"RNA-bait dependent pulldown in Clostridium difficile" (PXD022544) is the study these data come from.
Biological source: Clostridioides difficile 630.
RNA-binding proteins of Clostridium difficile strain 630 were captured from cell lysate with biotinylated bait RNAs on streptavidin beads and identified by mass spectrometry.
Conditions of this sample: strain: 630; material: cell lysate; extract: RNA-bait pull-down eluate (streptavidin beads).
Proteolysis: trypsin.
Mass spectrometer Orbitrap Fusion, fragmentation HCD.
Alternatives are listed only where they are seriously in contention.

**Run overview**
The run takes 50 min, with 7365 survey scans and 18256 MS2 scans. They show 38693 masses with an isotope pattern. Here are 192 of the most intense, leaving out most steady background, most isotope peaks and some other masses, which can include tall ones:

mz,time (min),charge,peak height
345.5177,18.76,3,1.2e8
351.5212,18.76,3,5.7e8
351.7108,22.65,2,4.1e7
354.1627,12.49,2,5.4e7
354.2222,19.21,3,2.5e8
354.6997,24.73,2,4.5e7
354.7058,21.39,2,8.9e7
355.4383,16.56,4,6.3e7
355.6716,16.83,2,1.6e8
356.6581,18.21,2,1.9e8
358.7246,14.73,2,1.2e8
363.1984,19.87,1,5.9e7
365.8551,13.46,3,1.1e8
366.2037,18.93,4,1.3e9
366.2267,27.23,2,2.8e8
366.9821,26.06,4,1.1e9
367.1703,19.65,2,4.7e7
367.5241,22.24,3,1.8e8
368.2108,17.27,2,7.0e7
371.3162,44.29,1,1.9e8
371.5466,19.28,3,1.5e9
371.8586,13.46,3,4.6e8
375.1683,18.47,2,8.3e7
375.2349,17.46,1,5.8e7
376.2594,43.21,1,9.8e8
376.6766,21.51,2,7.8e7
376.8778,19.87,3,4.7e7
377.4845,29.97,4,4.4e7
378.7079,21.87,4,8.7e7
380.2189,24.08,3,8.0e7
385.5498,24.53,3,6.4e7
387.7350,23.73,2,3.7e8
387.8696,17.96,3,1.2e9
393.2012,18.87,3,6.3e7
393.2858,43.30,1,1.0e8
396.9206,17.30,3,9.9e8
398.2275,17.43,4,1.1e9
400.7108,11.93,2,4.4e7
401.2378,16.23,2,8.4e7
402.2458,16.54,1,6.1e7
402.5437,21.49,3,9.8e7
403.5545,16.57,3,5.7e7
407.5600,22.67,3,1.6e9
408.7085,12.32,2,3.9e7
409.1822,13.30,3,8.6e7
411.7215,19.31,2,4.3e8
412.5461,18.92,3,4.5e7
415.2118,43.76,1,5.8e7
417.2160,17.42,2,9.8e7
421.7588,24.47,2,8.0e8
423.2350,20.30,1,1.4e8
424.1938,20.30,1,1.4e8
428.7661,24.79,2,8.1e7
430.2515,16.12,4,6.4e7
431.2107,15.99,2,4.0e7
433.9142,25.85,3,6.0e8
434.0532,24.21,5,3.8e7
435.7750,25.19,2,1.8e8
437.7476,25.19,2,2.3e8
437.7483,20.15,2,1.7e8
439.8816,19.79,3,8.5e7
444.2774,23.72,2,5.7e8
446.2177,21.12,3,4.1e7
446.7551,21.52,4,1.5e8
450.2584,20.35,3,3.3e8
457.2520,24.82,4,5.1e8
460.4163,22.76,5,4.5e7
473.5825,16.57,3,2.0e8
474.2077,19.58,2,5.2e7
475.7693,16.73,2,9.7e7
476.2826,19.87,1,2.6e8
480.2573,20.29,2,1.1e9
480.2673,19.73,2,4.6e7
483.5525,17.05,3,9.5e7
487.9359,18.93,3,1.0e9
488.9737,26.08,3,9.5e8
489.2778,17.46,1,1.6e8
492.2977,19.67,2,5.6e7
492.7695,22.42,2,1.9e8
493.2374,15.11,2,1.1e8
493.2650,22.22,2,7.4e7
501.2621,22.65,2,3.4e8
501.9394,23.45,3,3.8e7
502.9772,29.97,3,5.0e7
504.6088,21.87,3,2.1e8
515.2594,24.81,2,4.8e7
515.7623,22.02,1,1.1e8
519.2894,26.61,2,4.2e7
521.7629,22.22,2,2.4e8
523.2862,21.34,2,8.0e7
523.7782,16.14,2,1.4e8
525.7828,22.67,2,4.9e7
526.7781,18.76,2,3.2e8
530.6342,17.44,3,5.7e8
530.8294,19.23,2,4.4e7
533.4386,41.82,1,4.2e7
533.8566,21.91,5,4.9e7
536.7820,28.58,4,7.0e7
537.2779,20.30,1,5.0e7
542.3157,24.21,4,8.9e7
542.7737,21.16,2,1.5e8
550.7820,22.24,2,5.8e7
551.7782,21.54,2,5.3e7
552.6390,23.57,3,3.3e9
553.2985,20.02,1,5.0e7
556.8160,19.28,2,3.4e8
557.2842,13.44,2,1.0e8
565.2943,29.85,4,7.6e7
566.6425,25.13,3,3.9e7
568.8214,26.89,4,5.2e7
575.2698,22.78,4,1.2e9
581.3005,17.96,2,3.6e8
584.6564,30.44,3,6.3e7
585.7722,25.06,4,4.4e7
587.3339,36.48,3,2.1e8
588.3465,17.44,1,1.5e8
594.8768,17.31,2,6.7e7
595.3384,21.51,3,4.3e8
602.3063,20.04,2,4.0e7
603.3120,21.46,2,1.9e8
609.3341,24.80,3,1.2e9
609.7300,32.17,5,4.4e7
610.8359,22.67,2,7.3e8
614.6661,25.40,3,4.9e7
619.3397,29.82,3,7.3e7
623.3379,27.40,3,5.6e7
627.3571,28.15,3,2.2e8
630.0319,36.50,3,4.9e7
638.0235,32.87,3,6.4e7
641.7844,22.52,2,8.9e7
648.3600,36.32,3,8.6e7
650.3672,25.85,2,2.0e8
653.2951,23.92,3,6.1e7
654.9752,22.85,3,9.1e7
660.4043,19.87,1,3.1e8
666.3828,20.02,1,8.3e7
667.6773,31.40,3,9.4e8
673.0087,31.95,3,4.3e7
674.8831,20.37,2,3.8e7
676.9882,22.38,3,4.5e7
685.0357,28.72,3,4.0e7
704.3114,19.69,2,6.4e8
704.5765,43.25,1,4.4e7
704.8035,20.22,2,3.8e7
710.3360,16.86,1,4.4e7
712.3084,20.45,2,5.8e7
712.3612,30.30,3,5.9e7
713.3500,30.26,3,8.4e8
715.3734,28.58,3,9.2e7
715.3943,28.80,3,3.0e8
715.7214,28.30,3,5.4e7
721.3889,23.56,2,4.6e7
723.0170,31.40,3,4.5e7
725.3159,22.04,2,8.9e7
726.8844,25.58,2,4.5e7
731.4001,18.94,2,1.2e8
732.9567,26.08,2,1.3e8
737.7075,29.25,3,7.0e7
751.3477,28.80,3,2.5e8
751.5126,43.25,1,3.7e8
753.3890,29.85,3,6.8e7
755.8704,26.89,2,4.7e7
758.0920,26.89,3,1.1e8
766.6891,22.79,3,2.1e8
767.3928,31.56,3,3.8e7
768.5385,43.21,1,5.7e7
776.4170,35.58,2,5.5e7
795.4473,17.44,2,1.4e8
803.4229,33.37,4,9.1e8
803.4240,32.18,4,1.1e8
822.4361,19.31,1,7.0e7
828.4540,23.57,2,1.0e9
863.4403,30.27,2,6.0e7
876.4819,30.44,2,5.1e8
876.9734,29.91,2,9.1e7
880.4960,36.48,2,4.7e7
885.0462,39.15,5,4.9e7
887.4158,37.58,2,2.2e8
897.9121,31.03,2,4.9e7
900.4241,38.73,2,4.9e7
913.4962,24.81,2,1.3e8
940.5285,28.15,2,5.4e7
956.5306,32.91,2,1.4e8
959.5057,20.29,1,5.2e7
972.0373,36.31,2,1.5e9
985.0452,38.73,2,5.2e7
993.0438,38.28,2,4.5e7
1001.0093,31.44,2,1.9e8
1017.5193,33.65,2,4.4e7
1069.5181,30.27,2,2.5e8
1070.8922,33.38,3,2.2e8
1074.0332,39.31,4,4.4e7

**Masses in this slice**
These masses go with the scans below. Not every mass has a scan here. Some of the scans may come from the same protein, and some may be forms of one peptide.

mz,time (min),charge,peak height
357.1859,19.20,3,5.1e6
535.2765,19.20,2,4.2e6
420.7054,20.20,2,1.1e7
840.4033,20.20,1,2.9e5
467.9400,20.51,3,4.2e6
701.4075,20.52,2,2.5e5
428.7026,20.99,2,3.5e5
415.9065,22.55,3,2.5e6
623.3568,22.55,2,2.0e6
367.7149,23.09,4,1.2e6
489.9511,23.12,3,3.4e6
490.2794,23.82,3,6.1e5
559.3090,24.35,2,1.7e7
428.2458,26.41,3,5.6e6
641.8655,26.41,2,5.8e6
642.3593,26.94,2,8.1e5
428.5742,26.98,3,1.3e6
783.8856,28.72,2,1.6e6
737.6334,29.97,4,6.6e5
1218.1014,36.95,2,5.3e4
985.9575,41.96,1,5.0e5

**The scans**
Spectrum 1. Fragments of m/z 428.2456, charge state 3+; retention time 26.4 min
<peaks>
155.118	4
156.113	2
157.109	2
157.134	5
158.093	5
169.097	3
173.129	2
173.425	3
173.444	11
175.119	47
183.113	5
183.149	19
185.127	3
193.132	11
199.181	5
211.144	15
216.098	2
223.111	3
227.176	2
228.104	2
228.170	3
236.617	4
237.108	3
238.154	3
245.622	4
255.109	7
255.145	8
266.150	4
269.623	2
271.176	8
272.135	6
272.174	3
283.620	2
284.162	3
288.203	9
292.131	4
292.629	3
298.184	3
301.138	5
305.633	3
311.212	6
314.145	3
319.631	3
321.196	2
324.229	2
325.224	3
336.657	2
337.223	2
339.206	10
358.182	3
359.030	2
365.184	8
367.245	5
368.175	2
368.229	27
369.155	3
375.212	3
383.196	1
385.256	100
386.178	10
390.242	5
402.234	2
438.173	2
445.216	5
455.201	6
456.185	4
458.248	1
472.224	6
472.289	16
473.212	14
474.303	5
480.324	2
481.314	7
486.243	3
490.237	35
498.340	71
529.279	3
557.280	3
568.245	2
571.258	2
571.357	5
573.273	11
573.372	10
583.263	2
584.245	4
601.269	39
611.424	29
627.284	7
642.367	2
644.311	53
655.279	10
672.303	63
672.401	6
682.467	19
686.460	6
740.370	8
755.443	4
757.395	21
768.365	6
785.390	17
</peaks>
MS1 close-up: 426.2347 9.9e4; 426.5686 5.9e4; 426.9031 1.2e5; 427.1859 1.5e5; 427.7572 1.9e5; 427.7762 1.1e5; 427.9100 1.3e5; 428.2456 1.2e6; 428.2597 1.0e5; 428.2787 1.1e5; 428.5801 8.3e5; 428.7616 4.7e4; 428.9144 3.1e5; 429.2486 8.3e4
Putative IDs:
  DRNSQAILPLR - 0.99
Protein: DNA gyrase subunit B (gyrB, Q18C89)
Peak annotations:
  385.256 y3
  498.340 y4
  672.303 b6
  644.311 a6
  175.119 y1
  601.269 b5
  611.424 y5
  368.229 y3-NH3
  757.395 a7
  183.149 internal-LP-CO
  682.467 y6
  785.390 b7
  211.144 internal-LP
  473.212 b4
  193.132 y3 2+
  573.273 a5
  386.178 b3
  655.279 b6-NH3
  288.203 y2
  271.176 y2-NH3
  255.109 b2-NH3
  481.314 y4-NH3
  455.201 b4-H2O
  768.365 b7-NH3
  272.135 b2
  157.134 internal-AI-CO
  301.138 b5 2+
  158.093 y1-NH3
  445.216 a4
  199.181 internal-IL-CO
  367.245 y3-H2O
  456.185 b4-NH3
  584.245 b5-NH3
  292.131 b5-H2O 2+
  358.182 a3
  237.108 b4 2+
  185.127 internal-AI
  369.155 b3-NH3
  486.243 internal-RNSQ
  336.657 b6 2+
  228.104 b4-H2O 2+
  227.176 internal-IL
  583.263 b5-H2O
  324.229 internal-ILP
  216.098 internal-SQ
  157.109 y1-H2O

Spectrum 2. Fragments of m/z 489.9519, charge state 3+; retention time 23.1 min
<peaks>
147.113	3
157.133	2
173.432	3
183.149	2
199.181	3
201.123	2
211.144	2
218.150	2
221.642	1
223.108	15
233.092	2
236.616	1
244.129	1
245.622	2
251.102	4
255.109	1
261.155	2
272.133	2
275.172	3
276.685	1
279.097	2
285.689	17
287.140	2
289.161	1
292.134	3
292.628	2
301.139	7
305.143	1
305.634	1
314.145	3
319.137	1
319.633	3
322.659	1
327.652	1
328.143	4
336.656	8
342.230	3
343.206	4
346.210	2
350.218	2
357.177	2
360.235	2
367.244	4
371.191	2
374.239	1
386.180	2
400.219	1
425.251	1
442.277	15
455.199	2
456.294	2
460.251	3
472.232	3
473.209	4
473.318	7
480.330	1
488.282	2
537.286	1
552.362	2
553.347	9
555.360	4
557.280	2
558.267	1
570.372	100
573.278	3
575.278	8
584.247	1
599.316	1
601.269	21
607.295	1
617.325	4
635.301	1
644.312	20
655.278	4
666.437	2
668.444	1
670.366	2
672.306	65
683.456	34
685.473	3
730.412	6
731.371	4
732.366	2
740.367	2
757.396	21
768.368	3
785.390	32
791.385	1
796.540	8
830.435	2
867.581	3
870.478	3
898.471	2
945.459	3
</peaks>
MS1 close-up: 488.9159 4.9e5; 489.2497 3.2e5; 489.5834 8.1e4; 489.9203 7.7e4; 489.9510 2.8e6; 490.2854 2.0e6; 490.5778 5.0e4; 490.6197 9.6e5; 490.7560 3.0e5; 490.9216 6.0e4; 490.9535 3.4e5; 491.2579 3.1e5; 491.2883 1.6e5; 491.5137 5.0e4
Relative to scan 1, this peptide measures about 185.12 Da heavier. Shared peaks include that scan's b2, b3, b4, b5, b5 2+, b6, b6 2+ and b7. Moved by the same mass, divided by the ion's charge: scan 1's y1 to 360.235 (y3 here), y2 to 473.318 (y4 here), y3 to 570.372 (y5 here), y3 2+ to 285.689 (y5 2+ here), y4 to 683.456 (y6 here).
Putative IDs:
  DRNSQAILPLRGK - 0.99
Protein: DNA gyrase subunit B (gyrB, Q18C89)
Peak annotations:
  570.372 y5
  672.306 b6
  683.456 y6
  785.390 b7
  601.269 b5
  757.396 a7
  644.312 a6
  285.689 y5 2+
  553.347 y5-NH3
  336.656 b6 2+
  796.540 y7
  473.318 y4
  301.139 b5 2+
  367.244 internal-PLR
  655.278 b6-NH3
  473.209 b4
  328.143 b6-NH3 2+
  343.206 y3-NH3
  867.581 y8
  870.478 a8
  292.134 b5-H2O 2+
  147.113 y1
  768.368 b7-NH3
  342.230 y6 2+
  573.278 a5
  183.149 internal-LP-CO
  898.471 b8
  360.235 y3
  386.180 b3
  456.294 y4-NH3
  211.144 internal-LP
  272.133 b2
  292.628 b5-NH3 2+
  455.199 b4-H2O
  480.330 internal-LPLR
  584.247 b5-NH3
  400.219 internal-SQAI
  327.652 b6-H2O 2+
  255.109 b2-NH3

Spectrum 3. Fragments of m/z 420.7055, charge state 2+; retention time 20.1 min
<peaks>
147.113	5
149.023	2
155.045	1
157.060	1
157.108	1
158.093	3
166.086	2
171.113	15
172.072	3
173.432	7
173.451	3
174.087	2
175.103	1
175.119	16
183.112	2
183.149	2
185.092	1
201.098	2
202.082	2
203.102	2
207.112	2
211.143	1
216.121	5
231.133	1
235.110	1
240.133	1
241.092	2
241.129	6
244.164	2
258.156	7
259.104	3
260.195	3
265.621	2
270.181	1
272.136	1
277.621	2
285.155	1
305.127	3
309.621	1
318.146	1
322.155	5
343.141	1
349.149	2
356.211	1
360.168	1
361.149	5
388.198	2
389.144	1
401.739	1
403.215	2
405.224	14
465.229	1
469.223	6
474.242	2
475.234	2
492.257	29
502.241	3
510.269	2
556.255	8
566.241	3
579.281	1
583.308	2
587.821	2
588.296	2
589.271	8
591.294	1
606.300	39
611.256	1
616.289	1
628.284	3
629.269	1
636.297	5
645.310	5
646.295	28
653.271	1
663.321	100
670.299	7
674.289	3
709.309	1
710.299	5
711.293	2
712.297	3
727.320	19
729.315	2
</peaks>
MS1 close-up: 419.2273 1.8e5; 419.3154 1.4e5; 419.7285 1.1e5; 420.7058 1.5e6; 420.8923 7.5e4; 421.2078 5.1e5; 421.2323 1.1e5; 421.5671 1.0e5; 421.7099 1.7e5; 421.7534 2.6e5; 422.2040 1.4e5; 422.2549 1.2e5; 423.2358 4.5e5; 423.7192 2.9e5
Putative IDs:
  LGNSFM(+15.99)R - 0.99
Protein: DNA gyrase subunit B (gyrB, Q18C89)
Peak annotations:
  663.321 y6-CH4SO
  606.300 y5-CH4SO
  492.257 y4-CH4SO
  727.320 y6
  175.119 y1
  171.113 b2
  405.224 y3-CH4SO
  556.255 y4
  670.299 y5
  258.156 y2-CH4SO
  469.223 y3
  322.155 y2
  710.299 y6-NH3
  259.104 internal-GNS
  305.127 y2-NH3
  158.093 y1-NH3
  241.092 internal-GNS-H2O
  349.149 internal-NSF
  709.309 y6-H2O
  285.155 b3
  653.271 y5-NH3
  157.108 y1-H2O

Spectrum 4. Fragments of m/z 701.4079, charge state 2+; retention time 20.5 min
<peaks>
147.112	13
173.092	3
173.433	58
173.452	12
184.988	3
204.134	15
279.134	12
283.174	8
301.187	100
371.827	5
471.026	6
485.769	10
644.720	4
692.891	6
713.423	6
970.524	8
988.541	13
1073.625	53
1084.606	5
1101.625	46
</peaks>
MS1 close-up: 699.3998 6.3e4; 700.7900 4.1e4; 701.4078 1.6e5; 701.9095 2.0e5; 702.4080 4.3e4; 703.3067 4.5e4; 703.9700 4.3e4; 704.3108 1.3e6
Putative IDs:
  RKSVLESTSLPGK - 0.90
Protein: DNA gyrase subunit B (gyrB, Q18C89)
Peak annotations:
  301.187 y3
  1073.625 a10
  1101.625 b10
  204.134 y2
  988.541 b9
  147.112 y1
  485.769 b9-H2O 2+
  283.174 y3-H2O
  970.524 b9-H2O
  692.891 precursor-NH3 2+
  713.423 b6
  1084.606 b10-NH3

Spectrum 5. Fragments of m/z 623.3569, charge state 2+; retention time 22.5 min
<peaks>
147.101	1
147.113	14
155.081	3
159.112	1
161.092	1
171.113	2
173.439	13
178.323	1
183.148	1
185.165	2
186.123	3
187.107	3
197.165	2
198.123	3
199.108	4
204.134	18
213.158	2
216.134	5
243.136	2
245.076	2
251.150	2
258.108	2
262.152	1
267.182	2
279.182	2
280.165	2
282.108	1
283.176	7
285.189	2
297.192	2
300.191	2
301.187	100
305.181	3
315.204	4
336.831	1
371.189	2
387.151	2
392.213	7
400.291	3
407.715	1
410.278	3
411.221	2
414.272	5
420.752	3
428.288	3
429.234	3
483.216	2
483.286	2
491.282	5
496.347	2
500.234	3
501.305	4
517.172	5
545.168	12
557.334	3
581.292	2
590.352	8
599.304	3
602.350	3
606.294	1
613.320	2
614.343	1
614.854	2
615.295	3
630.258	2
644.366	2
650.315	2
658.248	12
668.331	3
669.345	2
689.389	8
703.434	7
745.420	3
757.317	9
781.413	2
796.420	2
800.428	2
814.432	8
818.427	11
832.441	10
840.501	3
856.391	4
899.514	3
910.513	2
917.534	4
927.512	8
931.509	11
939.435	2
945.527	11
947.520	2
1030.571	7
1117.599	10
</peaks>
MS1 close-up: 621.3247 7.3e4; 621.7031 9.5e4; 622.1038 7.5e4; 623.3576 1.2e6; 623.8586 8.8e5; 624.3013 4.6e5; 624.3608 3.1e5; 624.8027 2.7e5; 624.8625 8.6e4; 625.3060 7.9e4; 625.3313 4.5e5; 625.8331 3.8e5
Relative to scan 4, the neutral mass is about 156.10 Da lighter. Shared peaks include scan 4's y1, y2 and y3. Shifted by that mass: that scan's b6 to 557.334 (b5 here), b9 to 832.441 (b8 here), b10 to 945.527 (b9 here).
Putative IDs:
  KSVLESTSLPGK - 0.99
Protein: DNA gyrase subunit B (gyrB, Q18C89)
Peak annotations:
  301.187 y3
  204.134 y2
  147.113 y1
  945.527 b9
  931.509 y9
  818.427 y8
  832.441 b8
  1117.599 y11
  689.389 y7
  814.432 b8-H2O
  927.512 b9-H2O
  283.176 y3-H2O
  1030.571 y10
  414.272 y4
  216.134 b2
  501.305 y5
  917.534 a9
  315.204 b3
  199.108 b2-NH3
  186.123 y2-H2O
  410.278 b4-H2O
  400.291 a4
  187.107 y2-NH3
  198.123 b2-H2O
  428.288 b4
  602.350 y6
  557.334 b5
  745.420 b7
  155.081 internal-PG
  429.234 internal-SVLE
  644.366 b6
  297.192 b3-H2O
  300.191 internal-SVL
  213.158 internal-VL
  185.165 internal-VL-CO
  800.428 y8-H2O
  243.136 internal-LE
  483.286 y5-H2O
  614.343 precursor-H2O 2+
  407.715 b8-H2O 2+

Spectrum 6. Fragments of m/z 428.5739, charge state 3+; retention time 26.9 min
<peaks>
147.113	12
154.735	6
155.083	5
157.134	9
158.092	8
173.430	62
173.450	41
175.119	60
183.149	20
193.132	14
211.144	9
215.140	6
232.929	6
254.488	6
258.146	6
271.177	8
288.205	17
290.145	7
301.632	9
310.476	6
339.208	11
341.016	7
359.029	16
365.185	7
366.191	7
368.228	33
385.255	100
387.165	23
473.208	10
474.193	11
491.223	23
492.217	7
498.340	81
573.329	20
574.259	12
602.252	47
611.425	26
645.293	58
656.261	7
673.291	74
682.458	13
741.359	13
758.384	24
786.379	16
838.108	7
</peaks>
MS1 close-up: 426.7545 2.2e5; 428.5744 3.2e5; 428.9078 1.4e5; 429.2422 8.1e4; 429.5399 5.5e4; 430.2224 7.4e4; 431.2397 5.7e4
Against scan 1, the neutral mass is about 0.98 Da heavier. Shared peaks include that scan's y1, y2, y3, y3 2+, y4, y5 and y6. Moved by the same mass, divided by the ion's charge: scan 1's b3 to 387.165, b4 to 474.193, b5 to 602.252, b5 2+ to 301.632, b6 to 673.291.
Putative IDs:
  DRN(+0.98)SQAILPLR - 0.95
Protein: DNA gyrase subunit B (gyrB, Q18C89)
Peak annotations:
  385.255 y3
  498.340 y4
  673.291 b6
  175.119 y1
  645.293 a6
  602.252 b5
  368.228 y3-NH3
  611.425 y5
  758.384 a7
  387.165 b3
  183.149 internal-LP-CO
  288.205 y2
  786.379 b7
  193.132 y3 2+
  682.458 y6
  574.259 a5
  474.193 b4
  301.632 b5 2+
  211.144 internal-LP
  271.177 y2-NH3
  158.092 y1-NH3
  656.261 b6-NH3

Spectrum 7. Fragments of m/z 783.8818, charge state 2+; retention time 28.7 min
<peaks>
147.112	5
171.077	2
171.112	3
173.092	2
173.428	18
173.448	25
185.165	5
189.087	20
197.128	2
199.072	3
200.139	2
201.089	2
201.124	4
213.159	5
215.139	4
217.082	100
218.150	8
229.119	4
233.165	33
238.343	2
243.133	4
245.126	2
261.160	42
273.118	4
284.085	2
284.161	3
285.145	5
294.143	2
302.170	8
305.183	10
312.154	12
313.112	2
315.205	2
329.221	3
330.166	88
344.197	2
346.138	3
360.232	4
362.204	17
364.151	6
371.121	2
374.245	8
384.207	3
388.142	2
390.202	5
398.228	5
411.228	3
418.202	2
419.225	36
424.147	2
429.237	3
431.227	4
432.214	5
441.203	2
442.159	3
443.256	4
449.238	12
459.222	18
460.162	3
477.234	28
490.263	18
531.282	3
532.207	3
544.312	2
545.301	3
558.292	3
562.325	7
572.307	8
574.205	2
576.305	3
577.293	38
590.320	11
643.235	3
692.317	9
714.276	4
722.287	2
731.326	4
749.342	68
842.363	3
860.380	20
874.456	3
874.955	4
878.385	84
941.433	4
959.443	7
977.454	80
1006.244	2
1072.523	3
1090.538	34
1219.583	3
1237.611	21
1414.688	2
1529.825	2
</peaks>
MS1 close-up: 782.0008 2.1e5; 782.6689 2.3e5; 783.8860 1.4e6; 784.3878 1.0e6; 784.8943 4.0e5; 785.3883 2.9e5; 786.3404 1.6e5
Putative IDs:
  SEIFLVEGDSAGGSAK - 0.90
Protein: DNA gyrase subunit B (gyrB, Q18C89)
Peak annotations:
  217.082 b2
  330.166 b3
  878.385 y10
  977.454 y11
  749.342 y9
  261.160 internal-IF
  577.293 y7
  419.225 y5
  1090.538 y12
  233.165 internal-IF-CO
  477.234 b4
  1237.611 y13
  189.087 a2
  860.380 y10-H2O
  459.222 b4-H2O
  490.263 y6
  362.204 y4
  312.154 b3-H2O
  449.238 a4
  590.320 b5
  305.183 y3
  692.317 y8
  374.245 internal-IFL
  218.150 y2
  572.307 b5-H2O
  302.170 a3
  959.443 y11-H2O
  562.325 a5
  147.112 y1
  185.165 internal-LV-CO
  390.202 internal-EIF
  213.159 internal-LV
  201.124 y2-NH3
  731.326 y9-H2O
  215.139 internal-EI-CO
  243.133 internal-EI
  273.118 internal-SAGG
  229.119 internal-VE
  1072.523 y12-H2O
  199.072 b2-H2O
  200.139 y2-H2O

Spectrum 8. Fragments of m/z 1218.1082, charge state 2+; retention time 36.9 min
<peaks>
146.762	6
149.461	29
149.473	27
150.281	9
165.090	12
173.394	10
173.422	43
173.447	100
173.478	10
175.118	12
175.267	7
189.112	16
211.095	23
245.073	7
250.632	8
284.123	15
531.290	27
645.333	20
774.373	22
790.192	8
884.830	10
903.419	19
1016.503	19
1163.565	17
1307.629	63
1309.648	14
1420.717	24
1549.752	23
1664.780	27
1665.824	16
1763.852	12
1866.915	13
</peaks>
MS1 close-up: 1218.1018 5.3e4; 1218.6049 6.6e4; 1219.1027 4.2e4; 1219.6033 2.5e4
Putative IDs:
  GIVDSVTVDELGSFLEENPSTAR - 0.90
Protein: DNA gyrase subunit B (gyrB, Q18C89)
Peak annotations:
  1307.629 y12
  531.290 y5
  1664.780 y15
  1420.717 y13
  1549.752 y14
  774.373 y7
  645.333 y6
  1016.503 y9
  903.419 y8
  1163.565 y10
  1763.852 y16
  175.118 y1

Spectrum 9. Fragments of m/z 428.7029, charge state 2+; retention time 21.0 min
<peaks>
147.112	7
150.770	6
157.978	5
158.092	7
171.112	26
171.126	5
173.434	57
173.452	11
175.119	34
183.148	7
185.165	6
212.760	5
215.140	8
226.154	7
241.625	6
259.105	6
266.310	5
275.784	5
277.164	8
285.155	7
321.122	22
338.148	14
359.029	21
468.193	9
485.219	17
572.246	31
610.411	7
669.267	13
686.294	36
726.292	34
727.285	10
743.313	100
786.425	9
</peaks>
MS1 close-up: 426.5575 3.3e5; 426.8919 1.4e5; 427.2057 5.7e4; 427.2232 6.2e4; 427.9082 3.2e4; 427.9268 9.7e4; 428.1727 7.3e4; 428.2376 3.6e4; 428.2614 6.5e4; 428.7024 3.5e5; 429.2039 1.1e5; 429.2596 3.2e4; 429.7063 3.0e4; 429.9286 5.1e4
Relative to scan 3, this peptide measures about 15.99 Da heavier. Recurring here: that scan's b2, b3 and y1. Moved by the same mass: scan 3's y2 to 338.148, y3 to 485.219, y4 to 572.246, y5 to 686.294, y6 to 743.313.
Putative IDs:
  LGNSFM(+31.99)R - 0.90
Protein: DNA gyrase subunit B (gyrB, Q18C89)
Peak annotations:
  743.313 y6
  686.294 y5
  175.119 y1
  726.292 y6-NH3
  572.246 y4
  171.112 b2
  321.122 y2-NH3
  485.219 y3
  338.148 y2
  669.267 y5-NH3
  468.193 y3-NH3
  158.092 y1-NH3
  285.155 b3
  259.105 internal-GNS

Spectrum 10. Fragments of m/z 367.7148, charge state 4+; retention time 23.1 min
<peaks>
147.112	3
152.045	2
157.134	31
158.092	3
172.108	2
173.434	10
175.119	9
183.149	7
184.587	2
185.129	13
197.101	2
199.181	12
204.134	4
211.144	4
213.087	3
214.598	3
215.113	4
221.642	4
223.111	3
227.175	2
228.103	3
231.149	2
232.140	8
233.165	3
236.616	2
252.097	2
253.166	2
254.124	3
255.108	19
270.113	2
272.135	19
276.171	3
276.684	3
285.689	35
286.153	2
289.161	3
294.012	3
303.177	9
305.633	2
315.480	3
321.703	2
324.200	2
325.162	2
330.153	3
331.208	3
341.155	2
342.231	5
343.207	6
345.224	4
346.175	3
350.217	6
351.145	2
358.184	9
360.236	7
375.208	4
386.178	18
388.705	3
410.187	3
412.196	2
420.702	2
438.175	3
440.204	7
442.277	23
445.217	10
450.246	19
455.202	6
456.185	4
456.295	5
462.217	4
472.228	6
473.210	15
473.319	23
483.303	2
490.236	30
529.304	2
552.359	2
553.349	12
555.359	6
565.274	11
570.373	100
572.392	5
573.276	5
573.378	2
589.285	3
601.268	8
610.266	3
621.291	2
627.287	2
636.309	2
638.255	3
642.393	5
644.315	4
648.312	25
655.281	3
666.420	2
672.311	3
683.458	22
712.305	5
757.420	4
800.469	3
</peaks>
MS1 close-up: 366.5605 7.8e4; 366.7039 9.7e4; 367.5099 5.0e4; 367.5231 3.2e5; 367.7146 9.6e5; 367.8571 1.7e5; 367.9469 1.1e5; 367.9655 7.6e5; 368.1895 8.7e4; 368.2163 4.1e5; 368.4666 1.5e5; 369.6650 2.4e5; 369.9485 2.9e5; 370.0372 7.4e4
Same neutral mass as scan 2, in a different charge state and at about the same time. Shared peaks include that scan's b6, y1, y3, y4, y5, y5 2+, y6 and y6 2+.
Putative IDs:
  DRNSQAILPLRGK - 0.99
Protein: DNA gyrase subunit B (gyrB, Q18C89)
Peak annotations:
  570.373 y5
  285.689 y5 2+
  157.134 internal-AI-CO
  473.319 y4
  683.458 y6
  255.108 b2-NH3
  272.135 b2
  386.178 b3
  473.210 b4
  185.129 internal-AI
  553.349 y5-NH3
  199.181 internal-IL-CO
  445.217 a4
  358.184 a3
  601.268 b5
  360.236 y3
  183.149 internal-LP-CO
  343.207 y3-NH3
  455.202 b4-H2O
  456.295 y4-NH3
  573.276 a5
  342.231 y6 2+
  456.185 b4-NH3
  644.315 a6
  211.144 internal-LP
  204.134 y2
  655.281 b6-NH3
  254.124 b2-H2O
  228.103 b4-H2O 2+
  672.311 b6
  147.112 y1
  227.175 internal-IL
  184.587 b3-H2O 2+
  172.108 y3-NH3 2+

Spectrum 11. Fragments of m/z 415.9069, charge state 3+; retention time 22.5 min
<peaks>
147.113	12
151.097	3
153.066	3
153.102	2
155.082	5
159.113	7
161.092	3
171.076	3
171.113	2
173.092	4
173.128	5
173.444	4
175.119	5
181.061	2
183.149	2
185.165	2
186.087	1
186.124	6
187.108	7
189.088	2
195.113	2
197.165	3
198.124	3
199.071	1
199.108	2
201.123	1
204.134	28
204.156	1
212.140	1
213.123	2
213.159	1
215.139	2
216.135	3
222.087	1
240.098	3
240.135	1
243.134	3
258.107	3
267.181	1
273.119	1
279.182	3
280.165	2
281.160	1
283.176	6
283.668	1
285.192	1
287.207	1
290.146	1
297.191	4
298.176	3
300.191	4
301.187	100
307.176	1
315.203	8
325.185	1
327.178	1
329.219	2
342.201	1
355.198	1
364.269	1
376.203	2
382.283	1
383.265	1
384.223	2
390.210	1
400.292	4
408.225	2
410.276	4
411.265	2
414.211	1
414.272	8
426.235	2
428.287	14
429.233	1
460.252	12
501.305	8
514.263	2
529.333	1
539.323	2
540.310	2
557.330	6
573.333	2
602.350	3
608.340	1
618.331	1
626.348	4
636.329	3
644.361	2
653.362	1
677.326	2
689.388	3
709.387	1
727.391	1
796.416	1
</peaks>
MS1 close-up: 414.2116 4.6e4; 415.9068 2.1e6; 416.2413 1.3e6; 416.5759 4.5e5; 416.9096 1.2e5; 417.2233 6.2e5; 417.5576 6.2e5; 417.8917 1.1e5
The same neutral mass as scan 5, in a different charge state and at about the same time. Recurring here: that scan's b6, y1, y2, y3, y4, y5, y6 and y7.
Putative IDs:
  KSVLESTSLPGK - 0.99
Protein: DNA gyrase subunit B (gyrB, Q18C89)
Peak annotations:
  301.187 y3
  204.134 y2
  428.287 b4
  147.113 y1
  315.203 b3
  501.305 y5
  414.272 y4
  187.108 y2-NH3
  186.124 y2-H2O
  283.176 y3-H2O
  557.330 b5
  173.128 internal-SL-CO
  155.082 internal-PG
  410.276 b4-H2O
  297.191 b3-H2O
  400.292 a4
  300.191 internal-SVL
  626.348 b6-H2O
  171.076 internal-ST-H2O
  602.350 y6
  243.134 internal-LE
  298.176 b3-NH3
  216.135 b2
  151.097 y3 2+
  161.092 internal-ST-CO
  689.388 y7
  198.124 b2-H2O
  539.323 b5-H2O
  189.088 internal-ST
  185.165 internal-VL-CO
  215.139 internal-LE-CO
  644.361 b6
  199.108 b2-NH3
  213.159 internal-VL
  529.333 a5
  429.233 internal-SVLE
  287.207 a3
  355.198 internal-SLPG
  342.201 internal-VLE
  201.123 internal-SL

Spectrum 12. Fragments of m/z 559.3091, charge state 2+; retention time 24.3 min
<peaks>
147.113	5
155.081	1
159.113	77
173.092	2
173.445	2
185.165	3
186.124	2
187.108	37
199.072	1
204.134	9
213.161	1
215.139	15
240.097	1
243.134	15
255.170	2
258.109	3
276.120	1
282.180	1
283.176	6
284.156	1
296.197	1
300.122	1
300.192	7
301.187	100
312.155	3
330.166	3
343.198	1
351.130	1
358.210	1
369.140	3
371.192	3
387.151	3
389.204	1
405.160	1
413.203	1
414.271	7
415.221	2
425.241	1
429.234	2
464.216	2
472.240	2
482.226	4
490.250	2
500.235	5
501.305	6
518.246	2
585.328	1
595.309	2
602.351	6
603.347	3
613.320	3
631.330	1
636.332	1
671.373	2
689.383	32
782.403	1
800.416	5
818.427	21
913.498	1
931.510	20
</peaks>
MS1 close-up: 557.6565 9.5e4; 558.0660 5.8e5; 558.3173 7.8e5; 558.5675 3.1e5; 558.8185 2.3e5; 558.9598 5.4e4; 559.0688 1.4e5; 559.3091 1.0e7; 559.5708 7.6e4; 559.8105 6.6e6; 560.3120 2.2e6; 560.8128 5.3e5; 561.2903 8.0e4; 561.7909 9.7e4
Compared with scan 11, the neutral mass is about 128.10 Da lighter. Shared peaks include that scan's y1, y2, y3, y4, y5, y6 and y7. Shifted by that mass: that scan's b3 to 187.108 (b2 here), b4 to 300.192 (b3 here), b5 to 429.234 (b4 here).
Putative IDs:
  SVLESTSLPGK - 0.99
Protein: DNA gyrase subunit B (gyrB, Q18C89)
Peak annotations:
  301.187 y3
  159.113 a2
  187.108 b2
  689.383 y7
  818.427 y8
  931.510 y9
  215.139 internal-LE-CO
  243.134 internal-LE
  204.134 y2
  414.271 y4
  300.192 b3
  283.176 y3-H2O
  602.351 y6
  501.305 y5
  147.113 y1
  800.416 y8-H2O
  258.109 internal-STS-H2O
  330.166 internal-LES
  312.155 internal-LES-H2O
  185.165 internal-VL-CO
  186.124 y2-H2O
  429.234 b4
  671.373 y7-H2O
  213.161 internal-VL
  282.180 b3-H2O
  913.498 y9-H2O
  389.204 internal-STSL
  585.328 y6-NH3
  405.160 internal-ESTS
  276.120 internal-STS
  155.081 internal-PG

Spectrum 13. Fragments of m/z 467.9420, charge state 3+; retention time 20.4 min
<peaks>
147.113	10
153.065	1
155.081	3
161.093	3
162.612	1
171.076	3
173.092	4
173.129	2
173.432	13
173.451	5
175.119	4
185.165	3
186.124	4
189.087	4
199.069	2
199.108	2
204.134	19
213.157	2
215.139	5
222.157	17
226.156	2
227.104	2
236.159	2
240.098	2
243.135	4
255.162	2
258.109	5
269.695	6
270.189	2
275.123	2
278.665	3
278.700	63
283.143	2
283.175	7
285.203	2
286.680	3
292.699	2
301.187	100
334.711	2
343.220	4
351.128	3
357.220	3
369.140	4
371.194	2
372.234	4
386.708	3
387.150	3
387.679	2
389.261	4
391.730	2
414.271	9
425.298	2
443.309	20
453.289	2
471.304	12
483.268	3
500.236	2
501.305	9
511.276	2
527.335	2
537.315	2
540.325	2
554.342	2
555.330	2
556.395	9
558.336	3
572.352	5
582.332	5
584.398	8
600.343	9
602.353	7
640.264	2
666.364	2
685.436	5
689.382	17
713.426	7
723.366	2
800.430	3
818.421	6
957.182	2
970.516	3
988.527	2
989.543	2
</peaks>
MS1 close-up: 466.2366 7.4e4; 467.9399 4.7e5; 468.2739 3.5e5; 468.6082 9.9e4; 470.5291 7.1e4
Same neutral mass as scan 4, in a different charge state and at about the same time. Shared peaks include scan 4's b6, b9, y1, y2 and y3.
Putative IDs:
  RKSVLESTSLPGK - 0.99
Protein: DNA gyrase subunit B (gyrB, Q18C89)
Peak annotations:
  301.187 y3
  443.309 a4
  204.134 y2
  689.382 y7
  471.304 b4
  147.113 y1
  414.271 y4
  556.395 a5
  501.305 y5
  584.398 b5
  283.175 y3-H2O
  713.426 b6
  602.353 y6
  818.421 y8
  685.436 a6
  215.139 internal-LE-CO
  186.124 y2-H2O
  189.087 internal-ST
  243.135 internal-LE
  372.234 b3
  171.076 internal-ST-H2O
  161.093 internal-ST-CO
  800.430 y8-H2O
  970.516 b9-H2O
  155.081 internal-PG
  357.220 b6 2+
  988.527 b9
  285.203 b2
  292.699 b5 2+
  391.730 b7-H2O 2+
  236.159 b4 2+
  453.289 b4-H2O

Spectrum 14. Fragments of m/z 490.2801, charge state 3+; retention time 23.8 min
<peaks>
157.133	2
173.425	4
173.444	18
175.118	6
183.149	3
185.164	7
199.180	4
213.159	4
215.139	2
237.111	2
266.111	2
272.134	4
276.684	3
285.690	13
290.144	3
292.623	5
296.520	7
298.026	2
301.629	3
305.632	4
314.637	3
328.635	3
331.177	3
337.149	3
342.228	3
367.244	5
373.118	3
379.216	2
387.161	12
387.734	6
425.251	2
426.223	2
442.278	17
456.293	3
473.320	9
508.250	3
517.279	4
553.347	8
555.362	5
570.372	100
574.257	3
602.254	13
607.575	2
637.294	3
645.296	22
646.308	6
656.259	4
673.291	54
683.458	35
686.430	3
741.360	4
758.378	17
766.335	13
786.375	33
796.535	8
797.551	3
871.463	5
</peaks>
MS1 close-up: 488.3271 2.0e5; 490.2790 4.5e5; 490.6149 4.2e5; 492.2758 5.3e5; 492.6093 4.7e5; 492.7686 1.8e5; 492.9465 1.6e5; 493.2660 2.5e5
Against scan 2, this peptide measures about 0.98 Da heavier. Recurring here: scan 2's b2, y4, y5, y5 2+, y6, y6 2+ and y7. Shifted by that mass, divided by the ion's charge: that scan's b3 to 387.161, b5 to 602.254, b5 2+ to 301.629, b6 to 673.291, b6 2+ to 337.149.
Putative IDs:
  DRN(+0.98)SQAILPLRGK - 0.95
Protein: DNA gyrase subunit B (gyrB, Q18C89)
Peak annotations:
  570.372 y5
  673.291 b6
  683.458 y6
  786.375 b7
  645.296 a6
  758.378 a7
  285.690 y5 2+
  602.254 b5
  387.161 b3
  473.320 y4
  553.347 y5-NH3
  796.535 y7
  367.244 internal-PLR
  292.623 b5-H2O 2+
  272.134 b2
  656.259 b6-NH3
  342.228 y6 2+
  328.635 b6-NH3 2+
  337.149 b6 2+
  456.293 y4-NH3
  301.629 b5 2+
  574.257 a5

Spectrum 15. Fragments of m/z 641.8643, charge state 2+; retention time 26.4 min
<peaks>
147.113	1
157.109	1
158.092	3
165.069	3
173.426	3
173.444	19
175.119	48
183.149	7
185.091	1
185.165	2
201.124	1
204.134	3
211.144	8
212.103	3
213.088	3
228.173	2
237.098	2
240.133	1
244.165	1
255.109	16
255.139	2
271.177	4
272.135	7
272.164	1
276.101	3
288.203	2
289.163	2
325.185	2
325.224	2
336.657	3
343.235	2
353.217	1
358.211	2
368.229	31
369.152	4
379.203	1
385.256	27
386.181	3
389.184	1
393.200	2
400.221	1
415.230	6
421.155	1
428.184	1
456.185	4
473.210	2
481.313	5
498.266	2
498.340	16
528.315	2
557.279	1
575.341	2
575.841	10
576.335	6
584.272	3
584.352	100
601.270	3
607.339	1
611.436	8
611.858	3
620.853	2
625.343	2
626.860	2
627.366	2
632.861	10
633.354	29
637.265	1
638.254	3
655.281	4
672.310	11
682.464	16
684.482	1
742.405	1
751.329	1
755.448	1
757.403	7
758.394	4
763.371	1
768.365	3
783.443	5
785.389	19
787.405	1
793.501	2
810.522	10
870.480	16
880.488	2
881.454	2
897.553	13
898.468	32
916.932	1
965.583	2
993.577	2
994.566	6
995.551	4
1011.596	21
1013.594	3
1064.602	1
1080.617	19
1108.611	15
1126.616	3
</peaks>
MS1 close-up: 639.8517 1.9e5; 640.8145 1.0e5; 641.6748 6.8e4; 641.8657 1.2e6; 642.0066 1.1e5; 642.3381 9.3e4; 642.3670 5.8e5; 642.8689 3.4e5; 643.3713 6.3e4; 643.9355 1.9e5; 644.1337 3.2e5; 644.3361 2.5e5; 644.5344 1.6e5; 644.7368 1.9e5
The same neutral mass as scan 1, in a different charge state and at about the same time. Shared peaks include that scan's b6, b6 2+, b7, y1, y2, y3, y4 and y6.
Putative IDs:
  DRNSQAILPLR - 0.99
Protein: DNA gyrase subunit B (gyrB, Q18C89)
Peak annotations:
  584.352 y10 2+
  175.119 y1
  898.468 b8
  368.229 y3-NH3
  633.354 precursor-NH3 2+
  385.256 y3
  1011.596 y9
  1080.617 a10
  785.389 b7
  255.109 b2-NH3
  870.480 a8
  682.464 y6
  498.340 y4
  1108.611 b10
  897.553 y8
  672.310 b6
  575.841 y10-NH3 2+
  632.861 precursor-H2O 2+
  810.522 y7
  211.144 internal-LP
  272.135 b2
  183.149 internal-LP-CO
  994.566 y9-NH3
  481.313 y4-NH3
  369.152 b3-NH3
  655.281 b6-NH3
  271.177 y2-NH3
  456.185 b4-NH3
  601.270 b5
  768.365 b7-NH3
  386.181 b3
  336.657 b6 2+
  158.092 y1-NH3
  793.501 y7-NH3
  473.210 b4
  881.454 b8-NH3
  393.200 b7 2+
  575.341 y10-H2O 2+
  993.577 y9-H2O
  498.266 b9 2+
  288.203 y2
  157.109 y1-H2O
  400.221 internal-SQAI

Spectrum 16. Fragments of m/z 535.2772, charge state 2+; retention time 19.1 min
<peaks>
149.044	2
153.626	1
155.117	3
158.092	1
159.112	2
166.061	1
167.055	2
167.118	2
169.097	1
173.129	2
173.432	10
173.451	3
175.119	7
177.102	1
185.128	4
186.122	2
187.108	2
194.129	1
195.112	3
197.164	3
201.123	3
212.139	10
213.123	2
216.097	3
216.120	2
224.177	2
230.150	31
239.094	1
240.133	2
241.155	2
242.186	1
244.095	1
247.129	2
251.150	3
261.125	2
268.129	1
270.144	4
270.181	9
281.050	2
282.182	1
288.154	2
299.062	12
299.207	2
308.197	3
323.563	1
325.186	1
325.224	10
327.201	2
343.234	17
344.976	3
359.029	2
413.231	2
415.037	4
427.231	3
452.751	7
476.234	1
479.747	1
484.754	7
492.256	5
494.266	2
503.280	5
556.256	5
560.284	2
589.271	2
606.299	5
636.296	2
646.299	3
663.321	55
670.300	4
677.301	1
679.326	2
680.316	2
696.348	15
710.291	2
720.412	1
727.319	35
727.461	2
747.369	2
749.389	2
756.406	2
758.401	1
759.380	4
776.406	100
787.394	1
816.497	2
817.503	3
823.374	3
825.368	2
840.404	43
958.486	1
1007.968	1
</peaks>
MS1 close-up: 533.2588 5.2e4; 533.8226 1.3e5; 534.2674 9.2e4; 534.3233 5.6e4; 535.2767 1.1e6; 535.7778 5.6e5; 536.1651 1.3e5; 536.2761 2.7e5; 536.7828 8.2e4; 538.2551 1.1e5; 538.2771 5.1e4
Against scan 3, this peptide measures about 229.14 Da heavier. Shared peaks include scan 3's y1, y4, y5 and y6.
Putative IDs:
  TKLGNSFM(+15.99)R - 0.99
Protein: DNA gyrase subunit B (gyrB, Q18C89)
Peak annotations:
  776.406 y7-CH4SO
  663.321 y6-CH4SO
  840.404 y7
  727.319 y6
  230.150 b2
  343.234 b3
  325.224 b3-H2O
  212.139 b2-H2O
  175.119 y1
  484.754 y8 2+
  452.751 y8-CH4SO 2+
  503.280 precursor-CH4SO 2+
  606.299 y5-CH4SO
  492.256 y4-CH4SO
  556.256 y4
  670.300 y5
  823.374 y7-NH3
  710.291 y6-NH3
  213.123 b2-NH3
  299.207 internal-KLG
  158.092 y1-NH3

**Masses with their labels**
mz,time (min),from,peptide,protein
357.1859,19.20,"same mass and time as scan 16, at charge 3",TKLGNSFM(+15.99)R,gyrB
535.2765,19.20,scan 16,TKLGNSFM(+15.99)R,gyrB
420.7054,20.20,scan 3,LGNSFM(+15.99)R,gyrB
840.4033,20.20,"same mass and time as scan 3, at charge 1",LGNSFM(+15.99)R,gyrB
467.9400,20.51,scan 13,RKSVLESTSLPGK,gyrB
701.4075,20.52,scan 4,RKSVLESTSLPGK,gyrB
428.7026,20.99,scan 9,LGNSFM(+31.99)R,gyrB
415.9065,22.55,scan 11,KSVLESTSLPGK,gyrB
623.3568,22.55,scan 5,KSVLESTSLPGK,gyrB
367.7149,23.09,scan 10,DRNSQAILPLRGK,gyrB
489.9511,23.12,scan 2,DRNSQAILPLRGK,gyrB
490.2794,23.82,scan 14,DRN(+0.98)SQAILPLRGK,gyrB
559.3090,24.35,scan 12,SVLESTSLPGK,gyrB
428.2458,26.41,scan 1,DRNSQAILPLR,gyrB
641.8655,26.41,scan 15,DRNSQAILPLR,gyrB
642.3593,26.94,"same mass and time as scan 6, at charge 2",DRN(+0.98)SQAILPLR,gyrB
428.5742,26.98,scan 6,DRN(+0.98)SQAILPLR,gyrB
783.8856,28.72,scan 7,SEIFLVEGDSAGGSAK,gyrB
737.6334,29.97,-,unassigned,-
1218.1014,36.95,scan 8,GIVDSVTVDELGSFLEENPSTAR,gyrB
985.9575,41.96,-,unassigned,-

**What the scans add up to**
- Scans 1, 2, 3, 4, 5, 6, 7, 8, 9, 10, 11, 12, 13, 14, 15 and 16: 9 peptides of DNA gyrase subunit B (gyrB, Q18C89). These scans cover residues 338-369, 394-406, 418-433 and 437-449 of its 633 residues.